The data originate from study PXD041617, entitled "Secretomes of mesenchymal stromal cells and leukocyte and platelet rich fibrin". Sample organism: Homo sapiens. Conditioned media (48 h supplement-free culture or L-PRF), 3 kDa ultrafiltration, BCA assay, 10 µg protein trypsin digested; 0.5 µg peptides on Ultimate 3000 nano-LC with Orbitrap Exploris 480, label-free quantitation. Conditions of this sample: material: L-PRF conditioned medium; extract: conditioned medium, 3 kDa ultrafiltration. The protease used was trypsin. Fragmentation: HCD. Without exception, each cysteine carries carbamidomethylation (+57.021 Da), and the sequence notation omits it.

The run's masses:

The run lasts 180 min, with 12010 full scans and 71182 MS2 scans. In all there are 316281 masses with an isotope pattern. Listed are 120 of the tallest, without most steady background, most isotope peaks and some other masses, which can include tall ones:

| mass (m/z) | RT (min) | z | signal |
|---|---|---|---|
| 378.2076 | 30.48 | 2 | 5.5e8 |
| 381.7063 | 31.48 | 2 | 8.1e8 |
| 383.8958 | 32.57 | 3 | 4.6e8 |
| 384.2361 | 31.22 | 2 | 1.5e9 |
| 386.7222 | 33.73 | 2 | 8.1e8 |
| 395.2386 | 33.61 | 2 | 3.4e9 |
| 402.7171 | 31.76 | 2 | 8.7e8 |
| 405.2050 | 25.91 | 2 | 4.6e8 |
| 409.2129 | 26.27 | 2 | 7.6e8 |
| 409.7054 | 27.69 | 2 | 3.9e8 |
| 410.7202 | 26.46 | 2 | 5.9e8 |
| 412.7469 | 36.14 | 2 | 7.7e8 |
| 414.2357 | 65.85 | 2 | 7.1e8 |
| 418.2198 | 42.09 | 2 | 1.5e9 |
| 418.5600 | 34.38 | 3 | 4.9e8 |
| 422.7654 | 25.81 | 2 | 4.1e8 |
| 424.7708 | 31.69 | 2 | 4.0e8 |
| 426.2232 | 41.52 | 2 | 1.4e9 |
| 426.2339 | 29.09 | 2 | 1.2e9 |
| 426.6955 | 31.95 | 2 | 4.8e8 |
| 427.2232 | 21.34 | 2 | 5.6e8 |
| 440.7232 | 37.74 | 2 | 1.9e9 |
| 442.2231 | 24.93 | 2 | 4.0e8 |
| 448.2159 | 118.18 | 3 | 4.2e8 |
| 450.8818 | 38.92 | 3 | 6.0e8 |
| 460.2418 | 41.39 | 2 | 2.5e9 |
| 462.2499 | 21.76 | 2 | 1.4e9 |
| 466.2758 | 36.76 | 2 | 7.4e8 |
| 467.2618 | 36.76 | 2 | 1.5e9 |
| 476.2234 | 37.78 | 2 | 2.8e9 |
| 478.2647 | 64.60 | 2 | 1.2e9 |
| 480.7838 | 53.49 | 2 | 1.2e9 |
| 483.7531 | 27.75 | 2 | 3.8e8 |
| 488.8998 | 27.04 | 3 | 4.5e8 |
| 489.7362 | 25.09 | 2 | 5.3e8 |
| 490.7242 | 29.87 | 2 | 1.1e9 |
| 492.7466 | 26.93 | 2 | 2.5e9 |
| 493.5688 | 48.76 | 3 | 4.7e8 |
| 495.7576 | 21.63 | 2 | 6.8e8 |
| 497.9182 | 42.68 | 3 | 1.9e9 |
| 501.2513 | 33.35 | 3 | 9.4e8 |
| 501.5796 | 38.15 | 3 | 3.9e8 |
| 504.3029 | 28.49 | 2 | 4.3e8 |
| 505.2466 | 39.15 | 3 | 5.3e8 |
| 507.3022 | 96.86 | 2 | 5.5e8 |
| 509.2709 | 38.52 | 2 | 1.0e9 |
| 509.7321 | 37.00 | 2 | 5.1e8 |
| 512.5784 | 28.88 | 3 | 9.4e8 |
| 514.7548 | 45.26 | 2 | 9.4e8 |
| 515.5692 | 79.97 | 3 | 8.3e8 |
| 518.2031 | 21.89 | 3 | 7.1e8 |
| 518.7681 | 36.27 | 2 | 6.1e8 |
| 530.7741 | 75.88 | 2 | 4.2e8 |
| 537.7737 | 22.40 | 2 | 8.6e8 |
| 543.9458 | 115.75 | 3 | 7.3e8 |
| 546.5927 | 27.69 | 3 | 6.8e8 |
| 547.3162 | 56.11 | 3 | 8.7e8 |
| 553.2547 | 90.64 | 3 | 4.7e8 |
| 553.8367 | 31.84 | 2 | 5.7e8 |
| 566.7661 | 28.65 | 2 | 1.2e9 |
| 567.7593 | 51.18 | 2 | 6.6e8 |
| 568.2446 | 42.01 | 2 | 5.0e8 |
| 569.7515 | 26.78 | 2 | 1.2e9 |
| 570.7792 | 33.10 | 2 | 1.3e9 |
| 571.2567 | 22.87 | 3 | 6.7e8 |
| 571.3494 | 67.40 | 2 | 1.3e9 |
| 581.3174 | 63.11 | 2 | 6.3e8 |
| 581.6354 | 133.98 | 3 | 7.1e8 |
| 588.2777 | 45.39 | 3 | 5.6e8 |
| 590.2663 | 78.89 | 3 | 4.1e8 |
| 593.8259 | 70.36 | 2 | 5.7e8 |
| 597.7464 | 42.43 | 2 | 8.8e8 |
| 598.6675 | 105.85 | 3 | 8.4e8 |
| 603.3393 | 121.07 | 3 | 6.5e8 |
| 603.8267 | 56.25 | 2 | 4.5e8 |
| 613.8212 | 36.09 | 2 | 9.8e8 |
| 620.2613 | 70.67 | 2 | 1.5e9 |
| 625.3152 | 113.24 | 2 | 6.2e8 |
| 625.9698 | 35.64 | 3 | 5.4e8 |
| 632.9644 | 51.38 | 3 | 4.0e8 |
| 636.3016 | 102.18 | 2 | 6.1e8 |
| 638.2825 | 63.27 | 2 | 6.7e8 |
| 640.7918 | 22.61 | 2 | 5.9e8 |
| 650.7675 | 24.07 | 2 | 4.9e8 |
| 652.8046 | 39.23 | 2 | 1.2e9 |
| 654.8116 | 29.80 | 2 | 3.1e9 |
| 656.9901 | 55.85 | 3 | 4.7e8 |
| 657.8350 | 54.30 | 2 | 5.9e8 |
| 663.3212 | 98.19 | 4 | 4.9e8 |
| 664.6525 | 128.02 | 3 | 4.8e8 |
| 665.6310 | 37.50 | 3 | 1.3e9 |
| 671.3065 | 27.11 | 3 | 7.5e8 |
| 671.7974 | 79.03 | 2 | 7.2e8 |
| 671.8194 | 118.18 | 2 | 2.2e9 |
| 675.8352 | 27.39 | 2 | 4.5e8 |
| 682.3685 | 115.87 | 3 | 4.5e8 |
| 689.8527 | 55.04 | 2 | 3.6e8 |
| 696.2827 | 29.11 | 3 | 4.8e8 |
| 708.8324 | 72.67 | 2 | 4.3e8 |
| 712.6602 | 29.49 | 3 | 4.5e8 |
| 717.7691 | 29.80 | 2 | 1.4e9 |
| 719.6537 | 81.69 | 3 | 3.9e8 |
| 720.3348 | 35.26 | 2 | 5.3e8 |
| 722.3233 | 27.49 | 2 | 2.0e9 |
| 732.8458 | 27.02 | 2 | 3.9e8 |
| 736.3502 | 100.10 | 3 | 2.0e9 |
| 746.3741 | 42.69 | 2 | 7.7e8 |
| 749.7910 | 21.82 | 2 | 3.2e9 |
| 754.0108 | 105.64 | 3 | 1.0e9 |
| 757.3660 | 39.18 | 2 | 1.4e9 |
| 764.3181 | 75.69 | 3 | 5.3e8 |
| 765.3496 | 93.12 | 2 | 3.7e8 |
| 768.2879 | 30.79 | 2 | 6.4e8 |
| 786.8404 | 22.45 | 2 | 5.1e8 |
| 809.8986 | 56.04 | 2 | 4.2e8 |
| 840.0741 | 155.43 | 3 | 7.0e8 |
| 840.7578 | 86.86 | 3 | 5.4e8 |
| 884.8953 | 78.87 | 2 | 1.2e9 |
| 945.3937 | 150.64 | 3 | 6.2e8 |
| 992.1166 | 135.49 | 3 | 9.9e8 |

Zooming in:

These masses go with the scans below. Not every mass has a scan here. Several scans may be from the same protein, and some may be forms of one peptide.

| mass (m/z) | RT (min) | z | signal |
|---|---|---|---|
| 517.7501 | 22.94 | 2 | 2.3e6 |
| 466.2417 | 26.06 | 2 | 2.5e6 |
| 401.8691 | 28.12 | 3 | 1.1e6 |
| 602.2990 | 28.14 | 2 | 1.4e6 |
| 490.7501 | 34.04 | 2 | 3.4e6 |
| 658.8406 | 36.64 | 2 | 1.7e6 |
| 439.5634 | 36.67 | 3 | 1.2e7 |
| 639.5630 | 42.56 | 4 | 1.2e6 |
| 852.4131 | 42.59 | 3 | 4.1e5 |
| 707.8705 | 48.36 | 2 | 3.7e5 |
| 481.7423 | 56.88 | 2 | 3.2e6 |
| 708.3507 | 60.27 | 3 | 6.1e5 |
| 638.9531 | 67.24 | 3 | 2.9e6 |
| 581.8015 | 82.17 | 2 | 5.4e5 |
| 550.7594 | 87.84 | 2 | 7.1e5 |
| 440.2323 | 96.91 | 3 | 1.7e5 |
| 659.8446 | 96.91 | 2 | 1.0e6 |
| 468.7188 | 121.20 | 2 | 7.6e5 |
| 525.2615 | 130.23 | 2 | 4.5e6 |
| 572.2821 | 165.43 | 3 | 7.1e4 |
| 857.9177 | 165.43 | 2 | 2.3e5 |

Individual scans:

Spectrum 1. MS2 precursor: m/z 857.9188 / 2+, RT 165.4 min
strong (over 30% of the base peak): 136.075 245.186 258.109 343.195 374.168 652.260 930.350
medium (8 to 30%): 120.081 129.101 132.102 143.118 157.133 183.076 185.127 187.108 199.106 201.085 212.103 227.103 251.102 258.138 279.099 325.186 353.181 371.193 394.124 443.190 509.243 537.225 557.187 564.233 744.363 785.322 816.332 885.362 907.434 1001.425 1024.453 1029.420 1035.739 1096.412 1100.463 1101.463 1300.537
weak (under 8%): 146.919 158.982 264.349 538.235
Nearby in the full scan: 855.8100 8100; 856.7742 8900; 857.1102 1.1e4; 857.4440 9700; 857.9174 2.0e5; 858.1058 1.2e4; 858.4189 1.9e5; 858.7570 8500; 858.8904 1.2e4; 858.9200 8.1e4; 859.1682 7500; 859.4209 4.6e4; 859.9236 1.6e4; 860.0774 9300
Ion assignments: 120.081 -> immonium F; 132.102 -> y1; 136.075 -> immonium Y; 183.076 -> b2-18; 201.085 -> b2; 245.186 -> y2; 258.109 -> b3; 343.195 -> a4; 353.181 -> b4-18; 371.193 -> b4; 394.124 -> int DYD; 557.187 -> int YDYD; 652.260 -> int PEFYD; 744.363 -> b7; 1300.537 -> b11
Proposed sequence: EAGIPEFYDYDVALI 0.99

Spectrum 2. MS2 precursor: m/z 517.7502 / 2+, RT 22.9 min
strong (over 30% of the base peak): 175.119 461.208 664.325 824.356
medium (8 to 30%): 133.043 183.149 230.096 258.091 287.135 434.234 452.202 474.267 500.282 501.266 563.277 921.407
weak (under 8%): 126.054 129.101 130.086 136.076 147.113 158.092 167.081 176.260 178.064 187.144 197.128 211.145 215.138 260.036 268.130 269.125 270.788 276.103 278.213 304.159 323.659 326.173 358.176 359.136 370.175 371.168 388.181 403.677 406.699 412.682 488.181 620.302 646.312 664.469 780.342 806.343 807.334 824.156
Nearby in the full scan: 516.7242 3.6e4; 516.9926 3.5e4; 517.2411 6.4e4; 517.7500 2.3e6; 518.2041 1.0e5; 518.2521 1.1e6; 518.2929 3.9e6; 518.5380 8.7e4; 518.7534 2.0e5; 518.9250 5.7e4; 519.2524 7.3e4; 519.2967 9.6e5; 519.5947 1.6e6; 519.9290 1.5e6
Ion assignments: 133.043 -> immonium C(cam); 158.092 -> y1-17; 175.119 -> y1; 183.149 -> a2; 211.145 -> b2; 230.096 -> int PC-28; 258.091 -> int PC; 323.659 -> y6-18^2; 359.136 -> int PCT; 403.677 -> y7-18^2; 412.682 -> y7^2; 434.234 -> y4; 452.202 -> y8-18^2; 461.208 -> y8^2; 488.181 -> int PCTE; 563.277 -> y5; 646.312 -> y6-18; 664.325 -> y6; 806.343 -> y7-18; 807.334 -> y7-17; 824.356 -> y7; 921.407 -> y8
Proposed sequence: LPCTEGTTR 0.99

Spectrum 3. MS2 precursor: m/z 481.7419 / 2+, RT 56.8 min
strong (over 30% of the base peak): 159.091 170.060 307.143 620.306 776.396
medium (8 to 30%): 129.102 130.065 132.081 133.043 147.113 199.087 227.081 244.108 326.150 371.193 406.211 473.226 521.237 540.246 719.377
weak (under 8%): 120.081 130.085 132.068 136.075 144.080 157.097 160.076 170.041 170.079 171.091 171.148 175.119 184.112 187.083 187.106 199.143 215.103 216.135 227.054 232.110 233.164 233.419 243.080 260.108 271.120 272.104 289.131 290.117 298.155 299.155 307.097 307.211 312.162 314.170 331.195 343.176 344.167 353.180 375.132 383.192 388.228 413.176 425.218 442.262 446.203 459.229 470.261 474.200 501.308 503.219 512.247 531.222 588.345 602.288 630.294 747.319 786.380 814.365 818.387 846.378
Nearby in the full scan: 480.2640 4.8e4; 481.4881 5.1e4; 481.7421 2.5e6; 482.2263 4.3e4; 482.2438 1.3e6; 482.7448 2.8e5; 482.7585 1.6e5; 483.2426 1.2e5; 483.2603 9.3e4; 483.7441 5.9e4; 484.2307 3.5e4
Ion assignments: 129.102 -> y1-18; 130.085 -> y1-17; 133.043 -> immonium C(cam); 147.113 -> y1; 157.097 -> int GV; 159.091 -> immonium W; 171.148 -> int VV-28; 187.106 -> int VD-28; 199.143 -> int VV; 215.103 -> int VD; 232.110 -> int VC-28; 244.108 -> b2; 260.108 -> int VC; 289.131 -> y2-18; 290.117 -> y2-17; 307.143 -> y2; 314.170 -> int VVD; 343.176 -> b3; 371.193 -> int GVVD; 375.132 -> int DVC; 406.211 -> y3; 473.226 -> p-17^2; 474.200 -> int VDVC; 521.237 -> y4; 620.306 -> y5; 719.377 -> y6; 776.396 -> y7
Proposed sequence: WGVVDVCK 0.99

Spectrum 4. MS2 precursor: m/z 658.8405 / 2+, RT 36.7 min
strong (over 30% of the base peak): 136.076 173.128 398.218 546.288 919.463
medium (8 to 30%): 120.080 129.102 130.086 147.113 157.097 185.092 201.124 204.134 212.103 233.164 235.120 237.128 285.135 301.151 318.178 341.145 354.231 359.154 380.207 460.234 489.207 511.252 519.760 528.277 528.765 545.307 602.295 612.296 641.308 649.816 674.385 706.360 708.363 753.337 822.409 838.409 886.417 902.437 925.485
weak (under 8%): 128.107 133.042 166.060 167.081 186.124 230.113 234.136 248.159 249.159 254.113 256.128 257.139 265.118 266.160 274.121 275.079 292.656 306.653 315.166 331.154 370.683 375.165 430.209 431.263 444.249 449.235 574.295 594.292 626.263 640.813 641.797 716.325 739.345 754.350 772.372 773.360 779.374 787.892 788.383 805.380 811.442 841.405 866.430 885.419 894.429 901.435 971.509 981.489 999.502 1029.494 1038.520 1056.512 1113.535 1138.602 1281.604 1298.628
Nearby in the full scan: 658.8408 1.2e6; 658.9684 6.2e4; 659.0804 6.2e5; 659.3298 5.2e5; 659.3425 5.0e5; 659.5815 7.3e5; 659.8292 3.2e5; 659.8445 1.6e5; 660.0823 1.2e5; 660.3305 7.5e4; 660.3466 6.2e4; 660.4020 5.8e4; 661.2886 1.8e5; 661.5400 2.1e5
Ion assignments: 120.080 -> immonium F; 129.102 -> y1-18; 130.086 -> y1-17; 136.076 -> immonium Y; 147.113 -> y1; 186.124 -> y2-18; 204.134 -> y2; 212.103 -> int PN; 233.164 -> a2; 235.120 -> int HP; 257.139 -> int FH-28; 285.135 -> int FH; 301.151 -> y3-17; 318.178 -> y3; 375.165 -> int PNY; 380.207 -> b3-18; 398.218 -> b3; 431.263 -> y4; 460.234 -> y8^2; 489.207 -> int PNYN; 528.277 -> y5-17; 528.765 -> y9^2; 545.307 -> y5; 602.295 -> y10^2; 708.363 -> y6; 772.372 -> b6; 805.380 -> y7-17; 822.409 -> y7; 886.417 -> b7; 902.437 -> y8-17; 919.463 -> y8; 971.509 -> a8; 981.489 -> b8-18; 999.502 -> b8; 1056.512 -> y9; 1113.535 -> b9
Proposed sequence: LFHPNYNINGK 0.99

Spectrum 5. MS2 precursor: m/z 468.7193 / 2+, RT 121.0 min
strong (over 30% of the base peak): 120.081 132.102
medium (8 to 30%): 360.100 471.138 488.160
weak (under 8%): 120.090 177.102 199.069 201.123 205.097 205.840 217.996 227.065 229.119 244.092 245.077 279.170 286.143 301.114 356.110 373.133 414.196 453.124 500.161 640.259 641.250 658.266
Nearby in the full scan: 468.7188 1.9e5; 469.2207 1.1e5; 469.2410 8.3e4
Ion assignments: 120.081 -> immonium F; 132.102 -> y1; 177.102 -> int GF-28; 201.123 -> int DL-28; 205.097 -> int GF; 227.065 -> b2-17; 229.119 -> int DL; 244.092 -> b2; 245.077 -> int DE; 279.170 -> y2; 356.110 -> b3-17; 360.100 -> int DED; 373.133 -> b3; 471.138 -> b4-17; 488.160 -> b4; 640.259 -> b6-18; 658.266 -> b6
Proposed sequence: QDEDLGFL 0.98

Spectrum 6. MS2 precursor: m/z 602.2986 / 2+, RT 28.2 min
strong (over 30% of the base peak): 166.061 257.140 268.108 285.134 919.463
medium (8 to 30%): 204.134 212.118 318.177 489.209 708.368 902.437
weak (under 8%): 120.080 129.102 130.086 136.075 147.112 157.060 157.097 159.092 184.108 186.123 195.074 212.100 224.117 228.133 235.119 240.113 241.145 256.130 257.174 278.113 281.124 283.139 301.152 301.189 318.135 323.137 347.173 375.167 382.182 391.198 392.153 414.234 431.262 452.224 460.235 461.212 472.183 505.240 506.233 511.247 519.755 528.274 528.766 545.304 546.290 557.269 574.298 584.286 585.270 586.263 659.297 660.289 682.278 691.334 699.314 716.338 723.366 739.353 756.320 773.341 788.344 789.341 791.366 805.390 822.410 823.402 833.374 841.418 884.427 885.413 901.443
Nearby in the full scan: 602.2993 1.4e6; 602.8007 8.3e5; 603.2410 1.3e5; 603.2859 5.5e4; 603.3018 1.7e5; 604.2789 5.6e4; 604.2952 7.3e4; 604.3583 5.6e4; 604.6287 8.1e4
Compared with scan 4, the neutral mass is about 113.08 Da lighter. Recurring here: scan 4's y3, y4, y5, y6, y7, y8, y8^2 and y9^2. Shifted by that mass: scan 4's b3 to 285.134 (b2 here), b6 to 659.297 (b5 here), b7 to 773.341 (b6 here).
Ion assignments: 120.080 -> immonium F; 129.102 -> y1-18; 130.086 -> y1-17; 136.075 -> immonium Y; 147.112 -> y1; 186.123 -> y2-18; 204.134 -> y2; 228.133 -> int NI; 235.119 -> int HP; 257.140 -> a2; 278.113 -> int NY; 285.134 -> b2; 301.152 -> y3-17; 318.177 -> y3; 375.167 -> int PNY; 391.198 -> int YNI; 414.234 -> y4-17; 431.262 -> y4; 460.235 -> y8^2; 489.209 -> int PNYN; 505.240 -> int NYNI; 528.274 -> y5-17; 528.766 -> y9^2; 545.304 -> y5; 659.297 -> b5; 691.334 -> y6-17; 708.368 -> y6; 716.338 -> int PNYNIN; 773.341 -> b6; 805.390 -> y7-17; 822.410 -> y7; 902.437 -> y8-17; 919.463 -> y8
Proposed sequence: FHPNYNINGK 0.99

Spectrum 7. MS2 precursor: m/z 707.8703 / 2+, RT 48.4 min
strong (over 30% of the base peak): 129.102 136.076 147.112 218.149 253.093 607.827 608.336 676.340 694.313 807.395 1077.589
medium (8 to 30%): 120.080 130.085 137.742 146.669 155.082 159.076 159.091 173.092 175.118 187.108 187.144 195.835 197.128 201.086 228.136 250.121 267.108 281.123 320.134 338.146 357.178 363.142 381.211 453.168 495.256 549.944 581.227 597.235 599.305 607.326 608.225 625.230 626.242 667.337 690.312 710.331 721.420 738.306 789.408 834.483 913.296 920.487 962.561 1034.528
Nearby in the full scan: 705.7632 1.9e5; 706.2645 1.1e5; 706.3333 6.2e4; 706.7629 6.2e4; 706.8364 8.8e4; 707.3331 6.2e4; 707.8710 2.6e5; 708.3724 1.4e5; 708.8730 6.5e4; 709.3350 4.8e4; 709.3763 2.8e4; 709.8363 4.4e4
Ion assignments: 129.102 -> y1-18; 130.085 -> y1-17; 136.076 -> immonium Y; 147.112 -> y1; 173.092 -> a2; 201.086 -> b2; 218.149 -> y2; 228.136 -> int LN; 253.093 -> int HD; 267.108 -> int EH; 320.134 -> b3-18; 338.146 -> b3; 357.178 -> int DQL; 381.211 -> y3; 453.168 -> b4; 495.256 -> y4; 581.227 -> b5; 599.305 -> b10^2; 607.827 -> y10^2; 608.336 -> y5; 694.313 -> b6; 721.420 -> y6; 807.395 -> b7; 920.487 -> b8; 962.561 -> y8; 1034.528 -> b9; 1077.589 -> y9
Proposed sequence: AEHDQLLLNYAK 0.99

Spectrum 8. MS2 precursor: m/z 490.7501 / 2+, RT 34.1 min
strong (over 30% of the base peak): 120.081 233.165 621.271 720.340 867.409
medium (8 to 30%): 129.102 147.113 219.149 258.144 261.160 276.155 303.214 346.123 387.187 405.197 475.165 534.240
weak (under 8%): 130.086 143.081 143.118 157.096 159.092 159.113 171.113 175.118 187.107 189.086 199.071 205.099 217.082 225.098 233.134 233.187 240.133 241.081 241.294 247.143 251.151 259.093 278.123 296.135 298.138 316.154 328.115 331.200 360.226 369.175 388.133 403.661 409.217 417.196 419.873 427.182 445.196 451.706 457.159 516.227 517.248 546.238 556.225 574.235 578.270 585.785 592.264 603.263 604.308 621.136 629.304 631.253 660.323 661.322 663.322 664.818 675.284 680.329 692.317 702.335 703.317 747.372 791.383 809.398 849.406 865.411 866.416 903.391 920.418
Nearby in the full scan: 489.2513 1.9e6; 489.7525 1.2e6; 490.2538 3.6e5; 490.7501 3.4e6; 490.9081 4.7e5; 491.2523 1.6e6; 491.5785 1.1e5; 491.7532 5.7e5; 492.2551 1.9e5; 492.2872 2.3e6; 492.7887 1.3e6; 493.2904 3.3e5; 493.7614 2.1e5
Ion assignments: 120.081 -> immonium F; 129.102 -> y1-18; 130.086 -> y1-17; 147.113 -> y1; 159.113 -> int VS-28; 187.107 -> int VS; 189.086 -> int SE-28; 199.071 -> int SE-18; 217.082 -> int SE; 219.149 -> int FV-28; 233.165 -> a2; 241.081 -> int EE-18; 247.143 -> int FV; 258.144 -> y2-18; 259.093 -> int EE; 261.160 -> b2; 276.155 -> y2; 328.115 -> int SEE-18; 346.123 -> int SEE; 360.226 -> b3; 387.187 -> y3-18; 388.133 -> int EEE; 405.197 -> y3; 475.165 -> int SEEE; 516.227 -> y4-18; 534.240 -> y4; 603.263 -> y5-18; 621.271 -> y5; 702.335 -> y6-18; 703.317 -> y6-17; 720.340 -> y6; 867.409 -> y7
Proposed sequence: LFVSEEEK 0.99

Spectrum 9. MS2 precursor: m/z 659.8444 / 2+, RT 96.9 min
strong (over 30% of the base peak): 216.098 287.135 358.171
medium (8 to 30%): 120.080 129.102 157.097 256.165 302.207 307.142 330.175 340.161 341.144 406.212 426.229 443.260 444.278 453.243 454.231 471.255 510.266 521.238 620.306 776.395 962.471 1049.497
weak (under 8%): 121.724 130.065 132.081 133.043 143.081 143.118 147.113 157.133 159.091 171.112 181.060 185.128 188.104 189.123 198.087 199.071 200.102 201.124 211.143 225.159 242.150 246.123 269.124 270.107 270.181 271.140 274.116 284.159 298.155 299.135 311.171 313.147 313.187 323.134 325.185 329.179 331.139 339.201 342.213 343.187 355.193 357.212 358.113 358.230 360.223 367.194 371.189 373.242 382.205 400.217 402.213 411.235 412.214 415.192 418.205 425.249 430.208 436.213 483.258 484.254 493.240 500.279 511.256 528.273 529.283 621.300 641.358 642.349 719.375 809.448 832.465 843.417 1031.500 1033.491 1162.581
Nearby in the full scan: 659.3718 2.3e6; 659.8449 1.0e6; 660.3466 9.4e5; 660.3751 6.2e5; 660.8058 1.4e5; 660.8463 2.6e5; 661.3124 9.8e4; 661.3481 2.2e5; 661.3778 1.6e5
Against scan 3, this peptide measures about 356.20 Da heavier. Recurring here: scan 3's y1, y2, y3, y4, y5, y6 and y7.
Ion assignments: 129.102 -> a2; 133.043 -> immonium C(cam); 147.113 -> y1; 157.097 -> b2; 159.091 -> immonium W; 270.181 -> b3; 307.142 -> y2; 339.201 -> b4-18; 357.212 -> b4; 406.212 -> y3; 521.238 -> y4; 620.306 -> y5; 719.375 -> y6; 776.395 -> y7; 962.471 -> y8; 1031.500 -> y9-18; 1049.497 -> y9; 1162.581 -> y10
Proposed sequence: GVISWGVVDVCK 0.99

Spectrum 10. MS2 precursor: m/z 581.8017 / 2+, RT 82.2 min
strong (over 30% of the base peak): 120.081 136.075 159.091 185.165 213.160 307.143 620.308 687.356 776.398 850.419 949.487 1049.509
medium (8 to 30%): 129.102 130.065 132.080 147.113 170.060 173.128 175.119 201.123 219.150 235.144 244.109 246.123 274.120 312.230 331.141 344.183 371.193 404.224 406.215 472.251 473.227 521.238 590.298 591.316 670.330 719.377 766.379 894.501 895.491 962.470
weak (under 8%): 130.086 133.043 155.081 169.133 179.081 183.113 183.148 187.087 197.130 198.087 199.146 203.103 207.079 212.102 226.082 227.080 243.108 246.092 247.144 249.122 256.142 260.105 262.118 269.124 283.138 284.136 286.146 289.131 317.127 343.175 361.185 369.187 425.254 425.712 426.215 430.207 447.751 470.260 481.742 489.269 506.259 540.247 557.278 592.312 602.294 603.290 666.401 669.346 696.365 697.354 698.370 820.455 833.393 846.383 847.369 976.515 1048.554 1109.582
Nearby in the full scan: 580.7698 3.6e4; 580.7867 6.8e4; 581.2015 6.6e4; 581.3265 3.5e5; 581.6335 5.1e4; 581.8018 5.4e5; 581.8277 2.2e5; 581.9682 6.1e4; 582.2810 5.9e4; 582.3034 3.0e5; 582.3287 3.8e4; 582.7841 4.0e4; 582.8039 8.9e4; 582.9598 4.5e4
Compared with scan 9, the neutral mass is about 156.09 Da lighter. Shared peaks include that scan's y2, y3, y4, y5, y6, y7, y8 and y9. Moved by the same mass: scan 9's b4 to 201.123 (b2 here).
Ion assignments: 129.102 -> y1-18; 130.086 -> y1-17; 133.043 -> immonium C(cam); 147.113 -> y1; 159.091 -> immonium W; 173.128 -> a2; 183.113 -> b2-18; 201.123 -> b2; 289.131 -> y2-18; 307.143 -> y2; 331.141 -> int SWG; 343.175 -> int WGV; 371.193 -> int GVVD; 406.215 -> y3; 426.215 -> b4-18; 430.207 -> int SWGV; 473.227 -> y8-17^2; 481.742 -> y8^2; 521.238 -> y4; 602.294 -> y5-18; 620.308 -> y5; 719.377 -> y6; 776.398 -> y7; 962.470 -> y8; 1049.509 -> y9
Proposed sequence: ISWGVVDVCK 0.99

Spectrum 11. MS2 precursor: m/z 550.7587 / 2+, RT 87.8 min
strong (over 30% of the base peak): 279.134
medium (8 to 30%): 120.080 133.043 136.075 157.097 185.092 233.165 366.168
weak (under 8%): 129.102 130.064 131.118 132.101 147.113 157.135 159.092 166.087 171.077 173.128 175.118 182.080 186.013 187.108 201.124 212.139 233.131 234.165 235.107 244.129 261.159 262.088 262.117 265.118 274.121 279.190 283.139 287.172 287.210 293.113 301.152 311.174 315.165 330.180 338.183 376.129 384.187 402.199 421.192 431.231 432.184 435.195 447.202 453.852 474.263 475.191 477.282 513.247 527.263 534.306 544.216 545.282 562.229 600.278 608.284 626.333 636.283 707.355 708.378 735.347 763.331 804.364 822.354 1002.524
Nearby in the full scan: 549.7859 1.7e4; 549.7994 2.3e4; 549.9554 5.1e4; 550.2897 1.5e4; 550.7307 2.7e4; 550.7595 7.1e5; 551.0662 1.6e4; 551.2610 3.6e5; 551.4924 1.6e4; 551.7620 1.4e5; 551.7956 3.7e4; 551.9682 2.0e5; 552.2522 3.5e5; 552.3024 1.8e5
Ion assignments: 120.080 -> immonium F; 129.102 -> int GV-28; 133.043 -> immonium C(cam); 136.075 -> immonium Y; 157.097 -> int GV; 182.080 -> y1; 185.092 -> int SP; 187.108 -> int VS; 233.165 -> a2; 244.129 -> int GVS; 261.159 -> b2; 262.088 -> int CT; 274.121 -> int LC; 279.134 -> y2; 301.152 -> int GGVS; 315.165 -> int TGGV; 366.168 -> y3; 376.129 -> int CTGG; 421.192 -> b3; 608.284 -> a6; 636.283 -> b6; 707.355 -> a7; 735.347 -> b7; 804.364 -> b8-18; 822.354 -> y8-18
Proposed sequence: FLCTGGVSPY 0.99

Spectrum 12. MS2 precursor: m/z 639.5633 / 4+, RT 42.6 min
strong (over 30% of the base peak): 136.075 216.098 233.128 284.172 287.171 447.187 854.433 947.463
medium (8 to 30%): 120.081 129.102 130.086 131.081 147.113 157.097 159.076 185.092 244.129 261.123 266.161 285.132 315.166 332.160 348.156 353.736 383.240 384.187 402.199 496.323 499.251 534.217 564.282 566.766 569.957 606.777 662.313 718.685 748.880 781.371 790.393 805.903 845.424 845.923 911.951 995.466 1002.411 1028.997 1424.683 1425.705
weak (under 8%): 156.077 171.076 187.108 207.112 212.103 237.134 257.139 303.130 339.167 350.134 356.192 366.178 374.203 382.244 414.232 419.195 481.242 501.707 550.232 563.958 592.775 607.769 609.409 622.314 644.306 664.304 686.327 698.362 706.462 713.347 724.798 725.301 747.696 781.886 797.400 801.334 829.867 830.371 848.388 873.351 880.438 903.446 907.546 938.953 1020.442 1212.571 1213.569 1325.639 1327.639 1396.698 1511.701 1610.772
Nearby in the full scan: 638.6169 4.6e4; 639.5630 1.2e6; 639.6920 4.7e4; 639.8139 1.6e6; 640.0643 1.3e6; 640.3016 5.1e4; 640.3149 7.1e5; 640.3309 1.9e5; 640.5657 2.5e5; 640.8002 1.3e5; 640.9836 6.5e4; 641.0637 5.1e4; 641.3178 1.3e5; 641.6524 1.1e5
Ion assignments: 129.102 -> y1-18; 130.086 -> y1-17; 131.081 -> a2; 136.075 -> immonium Y; 147.113 -> y1; 157.097 -> int GV; 159.076 -> b2; 185.092 -> int SP; 187.108 -> int VS; 212.103 -> int PN; 216.098 -> b3; 233.128 -> int PY-28; 237.134 -> int VH; 244.129 -> int GVS; 261.123 -> int PY; 266.161 -> y2-18; 284.172 -> y2; 287.171 -> a4; 315.166 -> b4; 332.160 -> int PYA; 348.156 -> int SPY; 350.134 -> int YAD; 353.736 -> y6^2; 374.203 -> a5; 382.244 -> y7^2; 383.240 -> y3; 384.187 -> b5-18; 402.199 -> b5; 419.195 -> int SPYA; 447.187 -> int PYAD; 481.242 -> b6-18; 496.323 -> y4; 499.251 -> b6; 569.957 -> y16^3; 609.409 -> y5; 644.306 -> b7-18; 662.313 -> b7; 686.327 -> y19^3; 698.362 -> y13^2; 706.462 -> y6; 718.685 -> y20^3; 747.696 -> y21^3; 748.880 -> y14^2; 797.400 -> y15-17^2; 805.903 -> y15^2; 830.371 -> b9-18; 845.424 -> y16-18^2; 845.923 -> y16-17^2; 854.433 -> y16^2; 911.951 -> y17^2; 938.953 -> y18-17^2; 947.463 -> y18^2; 1028.997 -> y19^2
Proposed sequence: TGGVSPYADPNTCRGDSGGPLIVHK 0.99

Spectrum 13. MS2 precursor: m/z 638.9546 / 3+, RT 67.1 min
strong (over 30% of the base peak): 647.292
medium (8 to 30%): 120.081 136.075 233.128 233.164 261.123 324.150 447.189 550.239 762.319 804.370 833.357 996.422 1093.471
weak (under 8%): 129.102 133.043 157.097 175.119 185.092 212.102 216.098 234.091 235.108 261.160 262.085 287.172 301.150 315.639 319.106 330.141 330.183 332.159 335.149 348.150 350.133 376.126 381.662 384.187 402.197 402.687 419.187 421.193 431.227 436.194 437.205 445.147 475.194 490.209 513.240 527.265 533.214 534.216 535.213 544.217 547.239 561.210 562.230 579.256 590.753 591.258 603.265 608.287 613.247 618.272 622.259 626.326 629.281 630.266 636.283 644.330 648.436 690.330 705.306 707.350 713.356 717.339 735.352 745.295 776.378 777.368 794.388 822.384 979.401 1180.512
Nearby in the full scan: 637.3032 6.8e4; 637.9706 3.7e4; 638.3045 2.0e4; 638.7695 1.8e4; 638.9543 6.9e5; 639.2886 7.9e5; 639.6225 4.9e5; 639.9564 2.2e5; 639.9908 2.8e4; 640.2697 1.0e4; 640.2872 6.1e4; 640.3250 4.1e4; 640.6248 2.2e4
Relative to scan 11, the neutral mass is about 814.34 Da heavier. Recurring here: that scan's b2, b3, b6 and b7. Moved by the same mass: that scan's y1 to 996.422 (y8 here), y2 to 1093.471 (y9 here), y3 to 1180.512 (y10 here).
Ion assignments: 120.081 -> immonium F; 129.102 -> int GV-28; 133.043 -> immonium C(cam); 136.075 -> immonium Y; 157.097 -> int GV; 175.119 -> y1; 185.092 -> int SP; 212.102 -> int PN; 216.098 -> int NT; 233.128 -> int PY-28; 233.164 -> a2; 234.091 -> int CT-28; 235.108 -> int YA; 261.123 -> int PY; 261.160 -> b2; 262.085 -> int CT; 301.150 -> int GGVS; 315.639 -> y5-17^2; 319.106 -> int CTG; 324.150 -> y5^2; 332.159 -> int PYA; 335.149 -> y2; 350.133 -> int YAD; 376.126 -> int NTC; 381.662 -> y6^2; 421.193 -> b3; 436.194 -> y3; 447.189 -> int PYAD; 533.214 -> y4-17; 547.239 -> y9^2; 550.239 -> y4; 579.256 -> b5; 590.753 -> y10^2; 591.258 -> y10^2 iso1; 608.287 -> a6; 618.272 -> b6-18; 629.281 -> y5-18; 630.266 -> y5-17; 636.283 -> b6; 647.292 -> y5; 707.350 -> a7; 717.339 -> b7-18; 735.352 -> b7; 745.295 -> y6-17; 762.319 -> y6; 794.388 -> a8; 804.370 -> b8-18; 822.384 -> b8; 833.357 -> y7; 979.401 -> y8-17; 996.422 -> y8; 1093.471 -> y9; 1180.512 -> y10
Proposed sequence: FLCTGGVSPYADPNTCR 0.99

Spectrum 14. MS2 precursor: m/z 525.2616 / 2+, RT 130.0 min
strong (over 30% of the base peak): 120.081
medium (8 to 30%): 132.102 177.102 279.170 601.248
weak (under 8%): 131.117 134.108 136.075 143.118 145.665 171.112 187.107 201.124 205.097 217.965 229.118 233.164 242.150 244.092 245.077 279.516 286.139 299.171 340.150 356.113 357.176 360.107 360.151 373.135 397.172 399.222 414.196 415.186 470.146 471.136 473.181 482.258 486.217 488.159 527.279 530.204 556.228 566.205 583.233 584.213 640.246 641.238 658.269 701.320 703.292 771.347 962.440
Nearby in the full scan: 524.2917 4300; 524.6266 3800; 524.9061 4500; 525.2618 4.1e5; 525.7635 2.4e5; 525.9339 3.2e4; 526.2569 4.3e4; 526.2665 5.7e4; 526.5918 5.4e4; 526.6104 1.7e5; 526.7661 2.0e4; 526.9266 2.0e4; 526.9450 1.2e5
Relative to scan 5, this peptide measures about 113.08 Da heavier. Shared peaks include scan 5's y1 and y2. Moved by the same mass: that scan's b2 to 357.176 (b3 here), b3 to 486.217 (b4 here), b4 to 601.248 (b5 here), b6 to 771.347 (b7 here).
Ion assignments: 120.081 -> immonium F; 132.102 -> y1; 143.118 -> int LG-28; 171.112 -> int LG; 177.102 -> int GF-28; 201.124 -> int DL-28; 205.097 -> int GF; 229.118 -> int DL; 242.150 -> b2; 244.092 -> int QD; 245.077 -> int DE; 279.170 -> y2; 286.139 -> int DLG; 340.150 -> b3-17; 357.176 -> b3; 373.135 -> int QDE; 486.217 -> b4; 488.159 -> int QDED; 583.233 -> b5-18; 584.213 -> b5-17; 601.248 -> b5; 771.347 -> b7
Proposed sequence: LQDEDLGFL 0.98

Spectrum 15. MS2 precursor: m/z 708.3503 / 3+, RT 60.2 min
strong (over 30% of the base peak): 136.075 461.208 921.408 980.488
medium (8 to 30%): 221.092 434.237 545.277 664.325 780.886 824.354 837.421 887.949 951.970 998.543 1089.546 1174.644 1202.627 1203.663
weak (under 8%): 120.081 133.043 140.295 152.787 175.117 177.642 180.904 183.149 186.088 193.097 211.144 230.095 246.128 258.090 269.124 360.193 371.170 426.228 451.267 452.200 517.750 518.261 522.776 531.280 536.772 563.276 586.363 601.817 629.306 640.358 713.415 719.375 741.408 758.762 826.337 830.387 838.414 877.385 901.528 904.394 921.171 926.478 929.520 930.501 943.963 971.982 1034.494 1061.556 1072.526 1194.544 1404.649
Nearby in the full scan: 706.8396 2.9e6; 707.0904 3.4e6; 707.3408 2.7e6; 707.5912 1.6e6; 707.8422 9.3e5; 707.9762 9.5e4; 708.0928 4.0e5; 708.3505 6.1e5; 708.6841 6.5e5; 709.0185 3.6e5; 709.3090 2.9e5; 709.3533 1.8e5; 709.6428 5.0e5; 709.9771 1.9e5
Compared with scan 2, this peptide measures about 1088.54 Da heavier. Shared peaks include that scan's y1, y4, y6, y7, y8 and y8^2.
Ion assignments: 133.043 -> immonium C(cam); 136.075 -> immonium Y; 175.117 -> y1; 183.149 -> int PI-28; 186.088 -> int GQ; 193.097 -> a2; 211.144 -> int PI; 221.092 -> b2; 230.095 -> int PC-28; 258.090 -> int PC; 360.193 -> b6^2; 434.237 -> y4; 452.200 -> y8-18^2; 461.208 -> y8^2; 517.750 -> y9^2; 536.772 -> b9-17^2; 545.277 -> b9^2; 563.276 -> b5; 601.817 -> b10^2; 664.325 -> y6; 719.375 -> b6; 780.886 -> b13^2; 824.354 -> y7; 837.421 -> y14^2; 887.949 -> y15^2; 901.528 -> a8; 904.394 -> y8-17; 921.408 -> y8; 929.520 -> b8; 951.970 -> y16^2; 971.982 -> y17-17^2; 980.488 -> y17^2; 1034.494 -> y9; 1061.556 -> a9; 1072.526 -> b9-17; 1089.546 -> b9; 1174.644 -> a10; 1194.544 -> y10; 1202.627 -> b10; 1404.649 -> y12
Proposed sequence: YGQTIRPICLPCTEGTTR 0.99

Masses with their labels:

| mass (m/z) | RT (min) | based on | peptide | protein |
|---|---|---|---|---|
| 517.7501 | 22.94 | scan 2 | LPCTEGTTR | CFB |
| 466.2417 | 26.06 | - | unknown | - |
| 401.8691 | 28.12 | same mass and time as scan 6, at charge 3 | FHPNYNINGK | CFB |
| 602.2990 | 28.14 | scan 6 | FHPNYNINGK | CFB |
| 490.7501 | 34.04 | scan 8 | LFVSEEEK | CFB |
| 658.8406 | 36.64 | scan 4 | LFHPNYNINGK | CFB |
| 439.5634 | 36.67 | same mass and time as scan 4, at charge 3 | LFHPNYNINGK | CFB |
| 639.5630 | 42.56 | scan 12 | TGGVSPYADPNTCRGDSGGPLIVHK | CFB |
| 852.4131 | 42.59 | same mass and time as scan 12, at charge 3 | TGGVSPYADPNTCRGDSGGPLIVHK | CFB |
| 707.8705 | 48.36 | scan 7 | AEHDQLLLNYAK | LMNB1 |
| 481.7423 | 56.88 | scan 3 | WGVVDVCK | CFB |
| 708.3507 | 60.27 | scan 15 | YGQTIRPICLPCTEGTTR | CFB |
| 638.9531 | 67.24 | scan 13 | FLCTGGVSPYADPNTCR | CFB |
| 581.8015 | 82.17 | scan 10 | ISWGVVDVCK | CFB |
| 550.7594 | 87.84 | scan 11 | FLCTGGVSPY | CFB |
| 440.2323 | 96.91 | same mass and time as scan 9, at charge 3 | GVISWGVVDVCK | CFB |
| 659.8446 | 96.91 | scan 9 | GVISWGVVDVCK | CFB |
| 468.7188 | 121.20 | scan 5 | QDEDLGFL | CFB |
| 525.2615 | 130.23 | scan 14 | LQDEDLGFL | CFB |
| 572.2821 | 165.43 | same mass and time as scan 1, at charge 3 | EAGIPEFYDYDVALI | CFB |
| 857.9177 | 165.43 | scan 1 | EAGIPEFYDYDVALI | CFB |

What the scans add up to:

- Scans 1, 2, 3, 4, 5, 6, 8, 9, 10, 11, 12, 13, 14 and 15: 14 peptides of Complement factor B (CFB, P00751). These scans cover residues 554-564, 566-580, 588-605, 631-638, 680-707, 715-726 and 756-764 of its 764 residues.